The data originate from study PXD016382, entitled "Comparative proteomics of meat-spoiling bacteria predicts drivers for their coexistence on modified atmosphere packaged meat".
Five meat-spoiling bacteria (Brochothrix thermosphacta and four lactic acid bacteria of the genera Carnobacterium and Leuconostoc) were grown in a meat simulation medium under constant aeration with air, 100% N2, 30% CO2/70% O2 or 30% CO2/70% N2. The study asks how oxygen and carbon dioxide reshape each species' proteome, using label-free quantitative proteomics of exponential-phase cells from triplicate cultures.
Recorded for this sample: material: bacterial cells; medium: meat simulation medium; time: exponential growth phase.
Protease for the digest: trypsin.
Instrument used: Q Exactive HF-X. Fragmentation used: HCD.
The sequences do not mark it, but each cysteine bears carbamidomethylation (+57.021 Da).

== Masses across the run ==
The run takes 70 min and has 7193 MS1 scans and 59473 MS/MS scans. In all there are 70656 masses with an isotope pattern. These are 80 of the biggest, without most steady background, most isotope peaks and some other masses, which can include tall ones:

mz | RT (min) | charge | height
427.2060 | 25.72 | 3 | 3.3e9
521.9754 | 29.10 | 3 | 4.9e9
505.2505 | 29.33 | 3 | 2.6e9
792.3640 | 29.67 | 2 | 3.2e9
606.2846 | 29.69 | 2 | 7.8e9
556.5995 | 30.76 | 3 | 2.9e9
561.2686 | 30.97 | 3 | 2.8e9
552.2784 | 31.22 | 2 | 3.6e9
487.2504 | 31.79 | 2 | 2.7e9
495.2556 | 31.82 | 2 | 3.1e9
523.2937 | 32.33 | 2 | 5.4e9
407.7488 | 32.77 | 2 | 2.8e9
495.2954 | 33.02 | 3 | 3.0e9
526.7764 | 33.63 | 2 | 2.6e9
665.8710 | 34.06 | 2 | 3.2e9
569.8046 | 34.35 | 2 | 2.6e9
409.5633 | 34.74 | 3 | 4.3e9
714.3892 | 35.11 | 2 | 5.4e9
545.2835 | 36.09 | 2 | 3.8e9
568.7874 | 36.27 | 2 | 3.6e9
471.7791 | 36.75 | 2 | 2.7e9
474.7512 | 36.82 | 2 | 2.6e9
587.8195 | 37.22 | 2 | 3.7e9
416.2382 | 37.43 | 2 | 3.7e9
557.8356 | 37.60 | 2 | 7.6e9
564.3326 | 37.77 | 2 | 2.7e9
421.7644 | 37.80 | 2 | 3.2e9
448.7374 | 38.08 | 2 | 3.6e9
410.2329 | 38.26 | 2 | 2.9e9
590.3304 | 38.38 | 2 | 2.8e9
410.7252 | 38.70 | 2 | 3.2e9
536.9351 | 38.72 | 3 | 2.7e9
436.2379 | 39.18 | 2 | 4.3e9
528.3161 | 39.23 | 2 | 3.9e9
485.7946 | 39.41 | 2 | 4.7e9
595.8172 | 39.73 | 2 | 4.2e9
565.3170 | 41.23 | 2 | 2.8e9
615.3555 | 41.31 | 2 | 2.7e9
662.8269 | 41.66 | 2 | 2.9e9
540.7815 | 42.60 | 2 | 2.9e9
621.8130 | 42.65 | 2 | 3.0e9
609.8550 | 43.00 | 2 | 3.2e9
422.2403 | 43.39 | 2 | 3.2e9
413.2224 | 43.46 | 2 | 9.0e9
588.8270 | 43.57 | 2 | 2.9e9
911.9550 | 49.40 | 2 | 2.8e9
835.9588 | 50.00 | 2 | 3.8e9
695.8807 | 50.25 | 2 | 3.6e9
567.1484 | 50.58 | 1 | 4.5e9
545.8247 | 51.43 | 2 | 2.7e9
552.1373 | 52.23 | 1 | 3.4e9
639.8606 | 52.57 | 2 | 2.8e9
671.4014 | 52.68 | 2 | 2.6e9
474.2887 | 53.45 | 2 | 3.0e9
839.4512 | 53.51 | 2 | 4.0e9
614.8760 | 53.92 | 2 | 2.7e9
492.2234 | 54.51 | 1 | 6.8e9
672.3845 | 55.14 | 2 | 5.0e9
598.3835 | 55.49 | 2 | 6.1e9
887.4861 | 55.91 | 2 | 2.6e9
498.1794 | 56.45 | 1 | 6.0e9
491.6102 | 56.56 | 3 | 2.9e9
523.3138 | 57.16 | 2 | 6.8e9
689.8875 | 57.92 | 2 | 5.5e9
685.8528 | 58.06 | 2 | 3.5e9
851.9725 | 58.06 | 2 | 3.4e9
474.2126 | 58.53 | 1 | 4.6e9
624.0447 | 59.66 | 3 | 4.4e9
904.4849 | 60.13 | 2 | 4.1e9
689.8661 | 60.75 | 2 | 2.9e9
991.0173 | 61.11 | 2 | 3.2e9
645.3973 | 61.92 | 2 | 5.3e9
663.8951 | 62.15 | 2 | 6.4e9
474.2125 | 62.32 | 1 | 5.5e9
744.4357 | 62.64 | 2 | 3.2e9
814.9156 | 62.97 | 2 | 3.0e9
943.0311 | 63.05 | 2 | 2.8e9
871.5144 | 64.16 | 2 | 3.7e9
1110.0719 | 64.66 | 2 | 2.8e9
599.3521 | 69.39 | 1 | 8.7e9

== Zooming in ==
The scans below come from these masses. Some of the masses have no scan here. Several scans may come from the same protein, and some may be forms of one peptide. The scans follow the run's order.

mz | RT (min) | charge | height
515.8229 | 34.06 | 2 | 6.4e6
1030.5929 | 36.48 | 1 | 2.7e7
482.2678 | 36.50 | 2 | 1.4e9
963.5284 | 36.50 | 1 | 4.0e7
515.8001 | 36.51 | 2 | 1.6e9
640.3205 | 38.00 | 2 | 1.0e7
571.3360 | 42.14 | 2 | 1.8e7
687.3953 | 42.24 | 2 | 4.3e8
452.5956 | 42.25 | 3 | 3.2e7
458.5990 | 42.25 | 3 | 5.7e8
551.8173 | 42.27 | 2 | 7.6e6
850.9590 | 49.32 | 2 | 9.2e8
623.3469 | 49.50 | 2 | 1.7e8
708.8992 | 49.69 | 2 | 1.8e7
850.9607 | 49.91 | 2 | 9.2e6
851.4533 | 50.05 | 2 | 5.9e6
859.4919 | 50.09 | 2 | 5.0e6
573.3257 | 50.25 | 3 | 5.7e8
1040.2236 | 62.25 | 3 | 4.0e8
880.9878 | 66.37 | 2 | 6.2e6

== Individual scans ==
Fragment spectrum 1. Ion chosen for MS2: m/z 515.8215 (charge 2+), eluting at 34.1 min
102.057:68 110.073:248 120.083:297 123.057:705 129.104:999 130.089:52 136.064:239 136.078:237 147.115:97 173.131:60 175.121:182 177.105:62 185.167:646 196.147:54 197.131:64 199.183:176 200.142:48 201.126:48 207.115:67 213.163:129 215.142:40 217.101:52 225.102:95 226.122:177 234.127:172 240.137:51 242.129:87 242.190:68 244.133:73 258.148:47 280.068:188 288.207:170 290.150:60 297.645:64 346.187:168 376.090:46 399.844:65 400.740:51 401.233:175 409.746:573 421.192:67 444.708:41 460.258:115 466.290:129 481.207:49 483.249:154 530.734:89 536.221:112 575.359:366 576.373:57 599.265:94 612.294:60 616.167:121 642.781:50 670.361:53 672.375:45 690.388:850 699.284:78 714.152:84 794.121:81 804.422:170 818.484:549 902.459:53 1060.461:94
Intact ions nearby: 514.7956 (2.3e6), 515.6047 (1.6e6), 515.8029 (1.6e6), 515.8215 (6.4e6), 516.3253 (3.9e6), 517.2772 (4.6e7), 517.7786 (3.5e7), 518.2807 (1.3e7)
What it could be:
- VIKN[+0.9840]SILSR [very strong, 99%]
From: Large ribosomal subunit protein uL10 (rplJ, A0A2R7ZTL2)
Peak labels: 175.121 y1; 575.359 y5; 690.388 y6; 818.484 y7; 409.746 y7++; 466.290 y8++; 213.163 b2; 672.375 y6-H2O; 400.740 y7-H2O++; 401.233 y7-NH3++; 185.167 a2

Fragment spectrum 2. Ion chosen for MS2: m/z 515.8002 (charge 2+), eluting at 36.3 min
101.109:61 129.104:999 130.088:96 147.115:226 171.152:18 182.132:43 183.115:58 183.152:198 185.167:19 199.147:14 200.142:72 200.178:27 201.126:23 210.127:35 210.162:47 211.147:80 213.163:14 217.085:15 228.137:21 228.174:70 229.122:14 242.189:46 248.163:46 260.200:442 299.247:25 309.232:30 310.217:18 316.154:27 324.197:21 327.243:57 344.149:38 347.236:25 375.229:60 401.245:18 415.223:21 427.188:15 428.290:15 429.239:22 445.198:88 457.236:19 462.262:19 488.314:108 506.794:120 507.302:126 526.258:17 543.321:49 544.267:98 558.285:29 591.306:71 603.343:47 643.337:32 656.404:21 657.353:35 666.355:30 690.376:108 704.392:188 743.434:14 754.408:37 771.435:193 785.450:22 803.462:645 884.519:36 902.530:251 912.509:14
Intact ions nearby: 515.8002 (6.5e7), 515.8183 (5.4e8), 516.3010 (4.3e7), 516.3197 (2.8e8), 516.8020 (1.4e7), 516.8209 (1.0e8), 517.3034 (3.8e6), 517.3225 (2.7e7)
What it could be:
- QVIVEDVTK [very strong, 99%]
From: Large ribosomal subunit protein uL10 (rplJ, A0A2R7ZTL2)
Peak labels: 147.115 y1; 248.163 y2; 347.236 y3; 462.262 y4; 591.306 y5; 690.376 y6; 803.462 y7; 902.530 y8; 228.137 b2; 129.104 y1-H2O; 130.088 y1-NH3; 785.450 y7-H2O; 884.519 y8-H2O; 210.127 b2-H2O; 324.197 b3-NH3; 666.355 b6-H2O; 200.142 a2; 506.794 prec-H2O++; 316.154 int(DVT); 344.149 int(VED); 445.198 int(EDVT); 457.236 int(IVED); 101.109 immonium K

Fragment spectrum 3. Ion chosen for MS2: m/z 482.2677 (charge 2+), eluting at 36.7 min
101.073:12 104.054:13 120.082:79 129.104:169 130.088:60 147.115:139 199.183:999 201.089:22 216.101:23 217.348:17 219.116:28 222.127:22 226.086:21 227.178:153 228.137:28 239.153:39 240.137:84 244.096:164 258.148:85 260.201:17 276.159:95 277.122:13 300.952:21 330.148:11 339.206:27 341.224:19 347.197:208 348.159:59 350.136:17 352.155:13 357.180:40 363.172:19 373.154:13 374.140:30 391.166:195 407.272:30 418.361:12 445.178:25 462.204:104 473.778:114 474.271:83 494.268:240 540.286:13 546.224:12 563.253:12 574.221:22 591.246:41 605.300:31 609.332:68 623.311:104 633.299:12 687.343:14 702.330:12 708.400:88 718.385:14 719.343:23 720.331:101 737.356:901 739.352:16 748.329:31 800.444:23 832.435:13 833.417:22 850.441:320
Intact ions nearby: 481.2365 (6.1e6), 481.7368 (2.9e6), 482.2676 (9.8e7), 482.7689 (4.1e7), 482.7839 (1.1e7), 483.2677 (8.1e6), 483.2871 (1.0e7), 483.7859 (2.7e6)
What it could be:
- IINEFAEK [very strong, 99%]
From: Large ribosomal subunit protein uL10 (rplJ, A0A2R7ZTL2)
Peak labels: 147.115 y1; 276.159 y2; 347.197 y3; 494.268 y4; 623.311 y5; 737.356 y6; 850.441 y7; 227.178 b2; 341.224 b3; 129.104 y1-H2O; 130.088 y1-NH3; 258.148 y2-H2O; 605.300 y5-H2O; 719.343 y6-H2O; 720.331 y6-NH3; 832.435 y7-H2O; 833.417 y7-NH3; 199.183 a2; 201.089 int(AE); 216.101 int(NE-CO); 219.116 int(FA); 226.086 int(NE-H2O); 228.137 int(IN); 244.096 int(NE); 277.122 int(EF); 330.148 int(EFA-H2O); 348.159 int(EFA); 357.180 int(INE); 373.154 int(NEF-H2O); 391.166 int(NEF); 462.204 int(NEFA); 120.082 immonium F

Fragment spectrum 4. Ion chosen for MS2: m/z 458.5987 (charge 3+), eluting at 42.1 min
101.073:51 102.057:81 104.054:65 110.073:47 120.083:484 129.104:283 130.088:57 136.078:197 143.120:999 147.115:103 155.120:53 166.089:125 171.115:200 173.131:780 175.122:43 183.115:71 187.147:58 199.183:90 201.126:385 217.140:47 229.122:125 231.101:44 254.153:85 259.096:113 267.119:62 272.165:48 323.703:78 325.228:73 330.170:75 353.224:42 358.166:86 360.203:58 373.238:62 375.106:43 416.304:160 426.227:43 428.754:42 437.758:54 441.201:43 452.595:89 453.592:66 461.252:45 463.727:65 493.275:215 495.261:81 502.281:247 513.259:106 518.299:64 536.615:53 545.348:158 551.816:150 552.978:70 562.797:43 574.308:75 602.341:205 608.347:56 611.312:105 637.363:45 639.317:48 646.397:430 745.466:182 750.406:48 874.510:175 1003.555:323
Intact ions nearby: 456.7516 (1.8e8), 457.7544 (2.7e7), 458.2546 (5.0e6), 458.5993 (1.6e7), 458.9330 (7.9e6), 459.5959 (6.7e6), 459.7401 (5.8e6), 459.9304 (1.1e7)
What it could be:
- GLTVEEVTELRK [very strong, 99%]
From: Large ribosomal subunit protein uL10 (rplJ, A0A2R7ZTL2)
Peak labels: 147.115 y1; 416.304 y3; 545.348 y4; 646.397 y5; 323.703 y5++; 745.466 y6; 373.238 y6++; 874.510 y7; 437.758 y7++; 1003.555 y8; 502.281 y8++; 551.816 y9++; 602.341 y10++; 171.115 b2; 272.165 b3; 129.104 y1-H2O; 130.088 y1-NH3; 428.754 y7-H2O++; 493.275 y8-H2O++; 254.153 b3-H2O; 353.224 b4-H2O; 611.312 b6-H2O; 143.120 a2; 452.595 prec-H2O+++; 173.131 int(TV-CO); 183.115 int(TV-H2O); 201.126 int(TV); 229.122 int(VE); 231.101 int(TE); 259.096 int(EE); 330.170 int(TVE); 358.166 int(VEE); 102.057 immonium E

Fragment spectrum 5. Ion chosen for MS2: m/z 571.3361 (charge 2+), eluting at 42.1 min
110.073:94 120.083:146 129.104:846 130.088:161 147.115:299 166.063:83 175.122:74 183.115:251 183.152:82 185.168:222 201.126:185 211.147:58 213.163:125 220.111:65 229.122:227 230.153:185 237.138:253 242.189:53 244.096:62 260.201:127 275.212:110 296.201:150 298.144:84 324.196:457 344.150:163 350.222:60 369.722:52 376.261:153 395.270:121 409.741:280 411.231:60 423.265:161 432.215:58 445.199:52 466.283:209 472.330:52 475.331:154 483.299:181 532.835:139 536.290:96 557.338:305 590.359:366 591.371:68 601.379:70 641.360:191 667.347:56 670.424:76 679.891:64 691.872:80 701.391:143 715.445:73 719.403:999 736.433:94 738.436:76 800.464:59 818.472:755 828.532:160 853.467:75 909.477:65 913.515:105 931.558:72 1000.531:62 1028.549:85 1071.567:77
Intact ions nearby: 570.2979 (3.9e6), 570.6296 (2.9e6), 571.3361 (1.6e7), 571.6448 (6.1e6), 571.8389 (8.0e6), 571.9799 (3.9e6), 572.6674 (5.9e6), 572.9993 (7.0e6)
What it could be:
- [-17.0265]-QVIVEDVTKK [very strong, 99%]
From: Large ribosomal subunit protein uL10 (rplJ, A0A2R7ZTL2)
Peak labels: 147.115 y1; 275.212 y2; 376.261 y3; 475.331 y4; 590.359 y5; 719.403 y6; 818.472 y7; 409.741 y7++; 931.558 y8; 466.283 y8++; 324.196 b3; 423.265 b4; 129.104 y1-H2O; 130.088 y1-NH3; 701.391 y6-H2O; 800.464 y7-H2O; 183.115 a2; 296.201 a3; 395.270 a4; 185.168 int(VI-CO); 201.126 int(VT); 213.163 int(VI); 229.122 int(VE); 230.153 int(TK); 344.150 int(VED); 445.199 int(EDVT)
Probable co-eluting peptide: SDKTPLAFDHEAIIR (3+), giving 175.122 y1; 432.215 b4; 472.330 y4; 601.379 y5; 738.436 y6; 853.467 y7; 1000.531 y8; 1071.567 y9

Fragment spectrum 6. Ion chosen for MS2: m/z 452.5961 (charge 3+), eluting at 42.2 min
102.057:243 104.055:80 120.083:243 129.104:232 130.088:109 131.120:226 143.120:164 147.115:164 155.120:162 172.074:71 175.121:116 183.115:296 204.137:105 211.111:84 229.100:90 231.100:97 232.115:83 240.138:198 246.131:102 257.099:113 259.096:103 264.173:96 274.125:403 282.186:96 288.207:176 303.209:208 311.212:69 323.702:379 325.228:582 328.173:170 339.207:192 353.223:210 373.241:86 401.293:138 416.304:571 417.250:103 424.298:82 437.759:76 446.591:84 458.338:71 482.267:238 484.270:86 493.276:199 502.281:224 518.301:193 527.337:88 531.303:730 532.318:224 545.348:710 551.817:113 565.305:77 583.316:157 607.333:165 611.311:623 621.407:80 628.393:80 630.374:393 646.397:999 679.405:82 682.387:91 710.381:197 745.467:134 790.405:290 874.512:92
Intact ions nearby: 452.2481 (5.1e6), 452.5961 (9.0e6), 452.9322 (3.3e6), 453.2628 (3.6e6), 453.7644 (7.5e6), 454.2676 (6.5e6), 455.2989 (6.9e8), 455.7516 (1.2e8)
Compared with scan 4, the neutral mass is about 18.01 Da lighter. The peaks in common include that scan's y5, y5++, y6, y6++, y7, y7++, y8++ and y9++.
What it could be:
- GLT[-18.0106]VEEVTELRK [moderate, 80%]
- GLTVE[-18.0106]EVTELRK [very weak, 5%]
From: Large ribosomal subunit protein uL10 (rplJ, A0A2R7ZTL2)
Peak labels (best match): 147.115 y1; 416.304 y3; 545.348 y4; 646.397 y5; 323.702 y5++; 745.467 y6; 373.241 y6++; 874.512 y7; 437.759 y7++; 502.281 y8++; 551.817 y9++; 353.223 b4; 482.267 b5; 611.311 b6; 710.381 b7; 129.104 y1-H2O; 130.088 y1-NH3; 527.337 y4-H2O; 264.173 y4-H2O++; 493.276 y8-H2O++; 143.120 a2; 325.228 a4; 583.316 a6; 682.387 a7; 446.591 prec-H2O+++; 155.120 int(T[-18.0106]V-CO); 183.115 int(T[-18.0106]V); 231.100 int(TE); 259.096 int(EE); 102.057 immonium E

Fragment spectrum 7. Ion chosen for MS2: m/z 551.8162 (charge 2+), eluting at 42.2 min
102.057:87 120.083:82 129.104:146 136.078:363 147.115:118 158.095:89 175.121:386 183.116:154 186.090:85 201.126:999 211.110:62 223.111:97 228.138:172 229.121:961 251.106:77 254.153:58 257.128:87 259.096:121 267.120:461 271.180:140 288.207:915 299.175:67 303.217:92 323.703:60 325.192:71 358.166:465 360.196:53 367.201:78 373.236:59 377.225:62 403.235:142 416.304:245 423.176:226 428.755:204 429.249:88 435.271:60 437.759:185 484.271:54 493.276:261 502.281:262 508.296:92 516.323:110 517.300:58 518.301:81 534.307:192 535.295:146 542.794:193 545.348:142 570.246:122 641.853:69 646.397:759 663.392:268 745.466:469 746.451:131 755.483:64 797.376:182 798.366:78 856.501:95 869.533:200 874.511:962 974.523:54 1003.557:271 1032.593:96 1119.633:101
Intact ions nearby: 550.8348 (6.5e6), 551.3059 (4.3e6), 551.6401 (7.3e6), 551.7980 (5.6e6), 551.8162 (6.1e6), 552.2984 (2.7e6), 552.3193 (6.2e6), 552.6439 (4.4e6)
Relative to scan 4, this peptide measures about 271.16 Da lighter. The two peak together, so the shorter may have broken off the longer in the ion source. Shared peaks include that scan's y5, y5++, y6, y6++, y7, y7++, y8 and y8++.
What it could be:
- VEEVTELRK [very strong, 99%]
From: Large ribosomal subunit protein uL10 (rplJ, A0A2R7ZTL2)
Peak labels: 147.115 y1; 303.217 y2; 416.304 y3; 545.348 y4; 646.397 y5; 323.703 y5++; 745.466 y6; 373.236 y6++; 874.511 y7; 437.759 y7++; 1003.557 y8; 502.281 y8++; 229.121 b2; 358.166 b3; 129.104 y1-H2O; 856.501 y7-H2O; 428.755 y7-H2O++; 429.249 y7-NH3++; 493.276 y8-H2O++; 211.110 b2-H2O; 201.126 a2; 259.096 int(EE); 102.057 immonium E

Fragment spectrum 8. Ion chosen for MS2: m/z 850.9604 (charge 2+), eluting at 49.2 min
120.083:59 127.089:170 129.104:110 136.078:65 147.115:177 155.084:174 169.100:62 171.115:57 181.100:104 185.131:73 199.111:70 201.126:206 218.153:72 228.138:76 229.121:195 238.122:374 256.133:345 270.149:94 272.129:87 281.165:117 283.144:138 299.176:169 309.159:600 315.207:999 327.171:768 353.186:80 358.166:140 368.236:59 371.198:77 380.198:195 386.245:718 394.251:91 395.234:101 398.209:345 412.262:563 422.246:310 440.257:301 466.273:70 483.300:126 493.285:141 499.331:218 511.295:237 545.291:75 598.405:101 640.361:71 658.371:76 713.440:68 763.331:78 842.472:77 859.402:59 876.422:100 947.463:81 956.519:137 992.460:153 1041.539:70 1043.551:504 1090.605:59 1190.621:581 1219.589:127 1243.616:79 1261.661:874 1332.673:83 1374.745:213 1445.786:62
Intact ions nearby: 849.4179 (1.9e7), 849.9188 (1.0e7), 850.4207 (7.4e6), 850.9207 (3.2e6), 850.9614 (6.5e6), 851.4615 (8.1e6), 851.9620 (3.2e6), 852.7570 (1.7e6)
What it could be:
- GPTAIAFSNEDVIAPAK [very strong, 99%]
From: Large ribosomal subunit protein uL10 (rplJ, A0A2R7ZTL2)
Peak labels: 147.115 y1; 218.153 y2; 315.207 y3; 386.245 y4; 499.331 y5; 598.405 y6; 842.472 y8; 956.519 y9; 1043.551 y10; 1190.621 y11; 1261.661 y12; 1374.745 y13; 1445.786 y14; 155.084 b2; 256.133 b3; 327.171 b4; 440.257 b5; 511.295 b6; 658.371 b7; 129.104 y1-H2O; 201.126 y2-NH3; 368.236 y4-H2O; 238.122 b3-H2O; 309.159 b4-H2O; 422.246 b5-H2O; 493.285 b6-H2O; 640.361 b7-H2O; 127.089 a2; 228.138 a3; 299.176 a4; 412.262 a5; 483.300 a6; 169.100 int(AP); 171.115 int(PT-CO); 181.100 int(PT-H2O); 185.131 int(AI); 199.111 int(PT); 270.149 int(PTA); 120.083 immonium F

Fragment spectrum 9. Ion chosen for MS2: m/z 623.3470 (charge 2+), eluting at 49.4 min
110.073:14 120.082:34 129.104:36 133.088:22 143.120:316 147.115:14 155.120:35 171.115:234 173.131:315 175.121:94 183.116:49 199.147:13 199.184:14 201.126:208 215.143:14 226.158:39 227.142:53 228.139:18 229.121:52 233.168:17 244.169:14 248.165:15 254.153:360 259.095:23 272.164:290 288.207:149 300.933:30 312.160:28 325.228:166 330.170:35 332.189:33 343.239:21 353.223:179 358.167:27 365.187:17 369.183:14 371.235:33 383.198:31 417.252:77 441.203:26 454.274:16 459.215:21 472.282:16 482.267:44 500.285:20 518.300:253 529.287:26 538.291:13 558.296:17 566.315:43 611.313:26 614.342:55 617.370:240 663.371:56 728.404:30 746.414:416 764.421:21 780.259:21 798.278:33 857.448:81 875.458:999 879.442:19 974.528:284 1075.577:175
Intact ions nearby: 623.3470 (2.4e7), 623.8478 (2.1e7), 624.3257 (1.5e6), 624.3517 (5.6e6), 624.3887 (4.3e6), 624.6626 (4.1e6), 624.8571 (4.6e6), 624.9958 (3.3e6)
Compared with scan 4, the neutral mass is about 128.09 Da lighter. Recurring here: scan 4's b2 and b3. Moved by the same mass: that scan's y3 to 288.207 (y2 here), y4 to 417.252 (y3 here), y5 to 518.300 (y4 here), y6 to 617.370 (y5 here), y7 to 746.414 (y6 here).
What it could be:
- GLTVEEVTELR [very strong, 99%]
From: Large ribosomal subunit protein uL10 (rplJ, A0A2R7ZTL2)
Peak labels: 175.121 y1; 288.207 y2; 417.252 y3; 518.300 y4; 617.370 y5; 746.414 y6; 875.458 y7; 974.528 y8; 1075.577 y9; 538.291 y9++; 171.115 b2; 272.164 b3; 371.235 b4; 500.285 y4-H2O; 728.404 y6-H2O; 857.448 y7-H2O; 529.287 y9-H2O++; 254.153 b3-H2O; 353.223 b4-H2O; 482.267 b5-H2O; 611.313 b6-H2O; 143.120 a2; 244.169 a3; 343.239 a4; 614.342 prec-H2O++; 173.131 int(TV-CO); 183.116 int(TV-H2O); 201.126 int(TV); 215.143 int(LT); 229.121 int(VE); 259.095 int(EE); 312.160 int(TVE-H2O); 330.170 int(TVE); 358.167 int(VEE); 459.215 int(TVEE)

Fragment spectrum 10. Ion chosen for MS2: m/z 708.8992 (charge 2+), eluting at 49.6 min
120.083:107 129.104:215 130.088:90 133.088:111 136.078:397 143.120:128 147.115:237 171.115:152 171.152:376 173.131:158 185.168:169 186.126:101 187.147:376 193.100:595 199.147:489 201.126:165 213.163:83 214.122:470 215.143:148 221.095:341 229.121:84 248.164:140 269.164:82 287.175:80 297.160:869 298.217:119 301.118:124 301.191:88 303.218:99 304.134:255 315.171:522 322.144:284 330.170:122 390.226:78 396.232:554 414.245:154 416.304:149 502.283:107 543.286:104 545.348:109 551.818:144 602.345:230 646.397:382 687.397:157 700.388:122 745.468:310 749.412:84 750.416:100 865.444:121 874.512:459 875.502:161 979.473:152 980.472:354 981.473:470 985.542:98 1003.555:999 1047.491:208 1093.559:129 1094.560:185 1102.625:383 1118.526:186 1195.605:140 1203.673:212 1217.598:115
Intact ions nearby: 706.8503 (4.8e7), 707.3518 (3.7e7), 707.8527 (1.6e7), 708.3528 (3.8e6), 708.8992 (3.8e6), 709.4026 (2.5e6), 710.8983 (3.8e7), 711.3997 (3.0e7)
Compared with scan 4, the neutral mass is about 43.01 Da heavier. The peaks in common include that scan's y4, y5, y6, y7, y8, y8++, y9++ and y10++. Moved by the same mass: that scan's b2 to 214.122, b3 to 315.171.
What it could be:
- [+43.0058]-GLTVEEVTELRK [strong, 90%]
From: Large ribosomal subunit protein uL10 (rplJ, A0A2R7ZTL2)
Peak labels: 147.115 y1; 303.218 y2; 416.304 y3; 545.348 y4; 646.397 y5; 745.468 y6; 874.512 y7; 1003.555 y8; 502.283 y8++; 1102.625 y9; 551.818 y9++; 1203.673 y10; 602.345 y10++; 214.122 b2; 315.171 b3; 414.245 b4; 543.286 b5; 129.104 y1-H2O; 130.088 y1-NH3; 985.542 y8-H2O; 297.160 b3-H2O; 396.232 b4-H2O; 186.126 a2; 287.175 a3; 700.388 prec-NH3++; 173.131 int(TV-CO); 187.147 int(LT-CO); 201.126 int(TV); 215.143 int(LT); 229.121 int(VE); 330.170 int(TVE)

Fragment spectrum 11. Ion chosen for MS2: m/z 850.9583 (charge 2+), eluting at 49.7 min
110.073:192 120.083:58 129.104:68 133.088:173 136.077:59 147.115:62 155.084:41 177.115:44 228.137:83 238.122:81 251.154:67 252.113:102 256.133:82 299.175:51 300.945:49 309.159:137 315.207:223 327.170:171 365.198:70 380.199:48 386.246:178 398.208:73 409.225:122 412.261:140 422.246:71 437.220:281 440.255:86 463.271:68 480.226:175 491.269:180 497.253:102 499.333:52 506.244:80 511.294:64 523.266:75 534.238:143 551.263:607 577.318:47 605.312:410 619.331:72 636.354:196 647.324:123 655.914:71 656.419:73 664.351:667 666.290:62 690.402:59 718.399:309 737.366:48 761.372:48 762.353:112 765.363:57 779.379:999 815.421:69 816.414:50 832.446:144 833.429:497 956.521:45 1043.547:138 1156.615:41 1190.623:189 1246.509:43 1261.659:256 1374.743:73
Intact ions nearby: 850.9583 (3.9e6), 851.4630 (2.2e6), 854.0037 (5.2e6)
Same precursor as scan 8 and at about the same time. Recurring here: scan 8's y3, y4, y5, y9, y10, y11, y12 and y13.
What it could be:
- GPTAIAFSNEDVIAPAK [very strong, 99%]
From: Large ribosomal subunit protein uL10 (rplJ, A0A2R7ZTL2)
Peak labels: 147.115 y1; 315.207 y3; 386.246 y4; 499.333 y5; 956.521 y9; 1043.547 y10; 1190.623 y11; 1261.659 y12; 1374.743 y13; 155.084 b2; 256.133 b3; 327.170 b4; 440.255 b5; 511.294 b6; 129.104 y1-H2O; 238.122 b3-H2O; 309.159 b4-H2O; 422.246 b5-H2O; 228.137 a3; 299.175 a4; 412.261 a5; 120.083 immonium F

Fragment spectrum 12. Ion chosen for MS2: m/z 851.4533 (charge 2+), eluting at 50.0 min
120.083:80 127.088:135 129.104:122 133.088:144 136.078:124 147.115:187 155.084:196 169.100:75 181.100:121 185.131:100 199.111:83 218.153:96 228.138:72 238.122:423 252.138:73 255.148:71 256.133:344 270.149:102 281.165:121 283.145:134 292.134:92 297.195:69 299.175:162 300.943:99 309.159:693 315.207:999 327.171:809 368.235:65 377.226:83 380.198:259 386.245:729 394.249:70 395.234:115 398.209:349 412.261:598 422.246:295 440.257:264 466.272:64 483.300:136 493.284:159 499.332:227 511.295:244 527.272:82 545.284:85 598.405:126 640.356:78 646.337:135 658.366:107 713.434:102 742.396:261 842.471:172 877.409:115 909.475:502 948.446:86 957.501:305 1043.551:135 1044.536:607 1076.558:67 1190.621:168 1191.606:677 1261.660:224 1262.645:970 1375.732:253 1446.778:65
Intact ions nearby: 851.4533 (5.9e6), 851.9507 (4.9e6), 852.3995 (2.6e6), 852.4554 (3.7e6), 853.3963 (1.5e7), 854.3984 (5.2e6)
Against scan 8, this peptide measures about 0.99 Da heavier. Shared peaks include scan 8's b7, y1, y2, y3, y4, y5, y6 and y8. Shifted by that mass: that scan's y9 to 957.501, y10 to 1044.536, y11 to 1191.606, y12 to 1262.645, y13 to 1375.732.
What it could be:
- GPTAIAFSN[+0.9840]EDVIAPAK [very strong, 99%]
From: Large ribosomal subunit protein uL10 (rplJ, A0A2R7ZTL2)
Peak labels: 147.115 y1; 218.153 y2; 315.207 y3; 386.245 y4; 499.332 y5; 598.405 y6; 713.434 y7; 842.471 y8; 957.501 y9; 1044.536 y10; 1191.606 y11; 1262.645 y12; 1375.732 y13; 1446.778 y14; 155.084 b2; 256.133 b3; 327.171 b4; 440.257 b5; 511.295 b6; 658.366 b7; 129.104 y1-H2O; 297.195 y3-H2O; 368.235 y4-H2O; 238.122 b3-H2O; 309.159 b4-H2O; 422.246 b5-H2O; 493.284 b6-H2O; 640.356 b7-H2O; 127.088 a2; 228.138 a3; 299.175 a4; 412.261 a5; 483.300 a6; 169.100 int(AP); 181.100 int(PT-H2O); 185.131 int(AI); 199.111 int(PT); 252.138 int(PTA-H2O); 270.149 int(PTA); 120.083 immonium F

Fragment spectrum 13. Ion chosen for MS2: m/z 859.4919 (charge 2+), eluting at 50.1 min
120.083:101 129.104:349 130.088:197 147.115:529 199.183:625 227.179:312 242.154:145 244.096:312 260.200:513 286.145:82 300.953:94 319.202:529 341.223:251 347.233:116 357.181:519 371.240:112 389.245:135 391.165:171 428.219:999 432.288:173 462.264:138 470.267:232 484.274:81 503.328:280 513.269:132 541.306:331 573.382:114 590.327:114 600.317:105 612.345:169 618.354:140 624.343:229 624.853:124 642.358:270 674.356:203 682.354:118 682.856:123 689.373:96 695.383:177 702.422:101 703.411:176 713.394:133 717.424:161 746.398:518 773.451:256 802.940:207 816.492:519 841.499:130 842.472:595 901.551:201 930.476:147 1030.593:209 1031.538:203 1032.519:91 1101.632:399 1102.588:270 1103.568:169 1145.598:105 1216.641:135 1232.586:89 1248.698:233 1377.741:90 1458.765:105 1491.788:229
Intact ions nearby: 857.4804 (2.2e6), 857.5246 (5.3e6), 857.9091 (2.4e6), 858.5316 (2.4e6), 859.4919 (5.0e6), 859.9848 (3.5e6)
Compared with scan 3, this peptide measures about 754.45 Da heavier. Shared peaks include scan 3's b2, b3 and y1. Moved by the same mass: scan 3's y2 to 1030.593 (y9 here), y3 to 1101.632 (y10 here), y4 to 1248.698 (y11 here), y5 to 1377.741 (y12 here), y6 to 1491.788 (y13 here).
What it could be:
- IINEFAEKAEALEIK [strong, 90%]
From: Large ribosomal subunit protein uL10 (rplJ, A0A2R7ZTL2)
Peak labels: 147.115 y1; 260.200 y2; 389.245 y3; 773.451 y7; 901.551 y8; 1030.593 y9; 1101.632 y10; 1248.698 y11; 624.853 y11++; 1377.741 y12; 689.373 y12++; 1491.788 y13; 746.398 y13++; 802.940 y14++; 227.179 b2; 341.223 b3; 470.267 b4; 1145.598 b10; 1216.641 b11; 1458.765 b13; 129.104 y1-H2O; 130.088 y1-NH3; 600.317 b5-NH3; 199.183 a2; 357.181 int(INE); 391.165 int(NEF); 120.083 immonium F

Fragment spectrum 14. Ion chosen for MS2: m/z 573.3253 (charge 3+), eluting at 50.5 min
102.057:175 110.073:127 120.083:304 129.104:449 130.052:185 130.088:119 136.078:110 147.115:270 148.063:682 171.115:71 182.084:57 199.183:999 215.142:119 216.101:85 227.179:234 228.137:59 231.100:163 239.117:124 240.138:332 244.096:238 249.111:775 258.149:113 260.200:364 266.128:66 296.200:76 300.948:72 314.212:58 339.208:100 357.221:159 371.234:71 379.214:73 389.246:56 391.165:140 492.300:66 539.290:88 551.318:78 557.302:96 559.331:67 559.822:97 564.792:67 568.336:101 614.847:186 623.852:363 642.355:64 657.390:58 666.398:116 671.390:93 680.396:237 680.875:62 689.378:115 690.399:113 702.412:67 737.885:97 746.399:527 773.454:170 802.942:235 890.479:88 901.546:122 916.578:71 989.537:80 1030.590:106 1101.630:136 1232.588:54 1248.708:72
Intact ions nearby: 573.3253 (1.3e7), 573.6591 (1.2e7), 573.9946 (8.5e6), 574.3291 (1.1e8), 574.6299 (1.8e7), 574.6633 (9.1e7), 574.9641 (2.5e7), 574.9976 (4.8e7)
Same neutral mass as scan 13, in a different charge state and at about the same time. Shared peaks include scan 13's y7, y8, y9, y10, y11, y12++, y13++ and y14++.
What it could be:
- IINEFAEKAEALEIK [very strong, 99%]
From: Large ribosomal subunit protein uL10 (rplJ, A0A2R7ZTL2)
Peak labels: 147.115 y1; 260.200 y2; 389.246 y3; 702.412 y6; 773.454 y7; 901.546 y8; 1030.590 y9; 1101.630 y10; 551.318 y10++; 1248.708 y11; 689.378 y12++; 746.399 y13++; 802.942 y14++; 227.179 b2; 129.104 y1-H2O; 130.088 y1-NH3; 371.234 y3-H2O; 737.885 y13-NH3++; 564.792 b10-NH3++; 199.183 a2; 391.165 int(NEF); 102.057 immonium E; 120.083 immonium F

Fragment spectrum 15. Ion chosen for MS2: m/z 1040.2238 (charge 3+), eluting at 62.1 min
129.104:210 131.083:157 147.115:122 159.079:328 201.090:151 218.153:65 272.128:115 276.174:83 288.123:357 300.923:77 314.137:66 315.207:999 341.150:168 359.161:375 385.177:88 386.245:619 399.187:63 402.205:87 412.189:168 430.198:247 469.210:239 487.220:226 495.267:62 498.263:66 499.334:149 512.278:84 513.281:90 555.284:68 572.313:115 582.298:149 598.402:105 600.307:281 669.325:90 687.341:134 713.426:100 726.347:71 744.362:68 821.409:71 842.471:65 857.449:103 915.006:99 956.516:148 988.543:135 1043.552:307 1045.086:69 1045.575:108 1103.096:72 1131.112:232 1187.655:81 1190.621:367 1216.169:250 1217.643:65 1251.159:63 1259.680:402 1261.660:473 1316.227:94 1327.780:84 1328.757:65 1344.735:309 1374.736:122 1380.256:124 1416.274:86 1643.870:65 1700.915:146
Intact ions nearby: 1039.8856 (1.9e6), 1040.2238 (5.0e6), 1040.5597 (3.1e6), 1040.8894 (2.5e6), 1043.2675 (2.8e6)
What it could be:
- SAEAAGLSGLGDIFKGPTAIAFSNEDVIAPAK at M+1 [very strong, 99%]
From: Large ribosomal subunit protein uL10 (rplJ, A0A2R7ZTL2)
Peak labels: 147.115 y1; 218.153 y2; 315.207 y3; 386.245 y4; 499.334 y5; 598.402 y6; 713.426 y7; 842.471 y8; 956.516 y9; 1043.552 y10; 1190.621 y11; 1261.660 y12; 1374.736 y13; 1700.915 y17; 915.006 y18++; 988.543 y19++; 1045.086 y20++; 1131.112 y22++; 1187.655 y23++; 1216.169 y24++; 1259.680 y25++; 1316.227 y26++; 1344.735 y27++; 1380.256 y28++; 159.079 b2; 288.123 b3; 359.161 b4; 430.198 b5; 487.220 b6; 600.307 b7; 687.341 b8; 744.362 b9; 857.449 b10; 129.104 y1-H2O; 1251.159 y25-NH3++; 341.150 b4-H2O; 412.189 b5-H2O; 469.210 b6-H2O; 582.298 b7-H2O; 669.325 b8-H2O; 726.347 b9-H2O; 131.083 a2; 402.205 a5; 572.313 a7; 201.090 int(AE); 272.128 int(AEA); 276.174 int(FK)

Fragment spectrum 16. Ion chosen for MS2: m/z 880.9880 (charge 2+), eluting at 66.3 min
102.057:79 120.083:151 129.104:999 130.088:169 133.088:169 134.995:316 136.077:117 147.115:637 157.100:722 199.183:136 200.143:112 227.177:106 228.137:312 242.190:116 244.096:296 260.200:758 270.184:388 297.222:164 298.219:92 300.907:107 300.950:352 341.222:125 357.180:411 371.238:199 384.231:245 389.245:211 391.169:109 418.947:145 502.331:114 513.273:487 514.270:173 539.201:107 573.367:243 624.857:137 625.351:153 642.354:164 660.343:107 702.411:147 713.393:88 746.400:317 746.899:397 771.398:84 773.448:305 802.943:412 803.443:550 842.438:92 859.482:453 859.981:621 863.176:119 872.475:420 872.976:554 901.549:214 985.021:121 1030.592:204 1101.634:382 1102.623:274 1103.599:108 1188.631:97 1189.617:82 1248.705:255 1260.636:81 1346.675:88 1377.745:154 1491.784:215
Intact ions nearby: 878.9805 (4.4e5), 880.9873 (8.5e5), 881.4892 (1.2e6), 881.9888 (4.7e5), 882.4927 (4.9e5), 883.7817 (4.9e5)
Compared with scan 13, this peptide measures about 42.99 Da heavier. Recurring here: that scan's y9, y10, y11, y11++, y12, y13, y13++ and y14++.
What it could be:
- [+43.0058]-IINEFAEKAEALEIK [strong, 90%]
From: Large ribosomal subunit protein uL10 (rplJ, A0A2R7ZTL2)
Peak labels: 147.115 y1; 260.200 y2; 389.245 y3; 502.331 y4; 573.367 y5; 702.411 y6; 773.448 y7; 901.549 y8; 1030.592 y9; 1101.634 y10; 1248.705 y11; 624.857 y11++; 1377.745 y12; 1491.784 y13; 746.400 y13++; 802.943 y14++; 157.100 b1; 270.184 b2; 384.231 b3; 513.273 b4; 660.343 b5; 130.088 y1-NH3; 371.238 y3-H2O; 129.104 a1; 242.190 a2; 872.475 prec-NH3++; 200.143 int(KA); 228.137 int(IN); 244.096 int(NE); 357.180 int(INE); 391.169 int(NEF); 102.057 immonium E; 120.083 immonium F; 746.899 y13++ M+1; 803.443 y14++ M+1; 872.976 prec-NH3++ M+1

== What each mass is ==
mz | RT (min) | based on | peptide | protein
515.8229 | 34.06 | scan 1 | VIKN[+0.9840]SILSR | rplJ
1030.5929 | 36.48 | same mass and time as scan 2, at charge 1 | QVIVEDVTK | rplJ
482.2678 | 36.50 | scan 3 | IINEFAEK | rplJ
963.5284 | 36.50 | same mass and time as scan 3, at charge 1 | IINEFAEK | rplJ
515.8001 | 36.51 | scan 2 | QVIVEDVTK | rplJ
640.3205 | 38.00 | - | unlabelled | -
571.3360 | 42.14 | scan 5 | [-17.0265]-QVIVEDVTKK | rplJ
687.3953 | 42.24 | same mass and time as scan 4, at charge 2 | GLTVEEVTELRK | rplJ
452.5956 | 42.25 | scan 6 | GLT[-18.0106]VEEVTELRK (site uncertain) | rplJ
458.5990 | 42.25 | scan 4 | GLTVEEVTELRK | rplJ
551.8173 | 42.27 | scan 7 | VEEVTELRK | rplJ
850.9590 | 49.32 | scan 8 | GPTAIAFSNEDVIAPAK | rplJ
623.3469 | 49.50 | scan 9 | GLTVEEVTELR | rplJ
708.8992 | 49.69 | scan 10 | [+43.0058]-GLTVEEVTELRK | rplJ
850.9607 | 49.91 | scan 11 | GPTAIAFSNEDVIAPAK | rplJ
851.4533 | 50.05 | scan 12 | GPTAIAFSN[+0.9840]EDVIAPAK | rplJ
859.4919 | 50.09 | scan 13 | IINEFAEKAEALEIK | rplJ
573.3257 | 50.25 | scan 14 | IINEFAEKAEALEIK | rplJ
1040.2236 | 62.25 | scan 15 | SAEAAGLSGLGDIFKGPTAIAFSNEDVIAPAK at M+1 | rplJ
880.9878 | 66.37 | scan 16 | [+43.0058]-IINEFAEKAEALEIK | rplJ

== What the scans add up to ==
- Scans 1, 2, 3, 4, 5, 6, 7, 8, 9, 10, 11, 12, 13, 14, 15 and 16: 10 peptides of Large ribosomal subunit protein uL10 (rplJ, A0A2R7ZTL2). These scans cover residues 10-19, 33-44 and 55-110 of its 166 residues.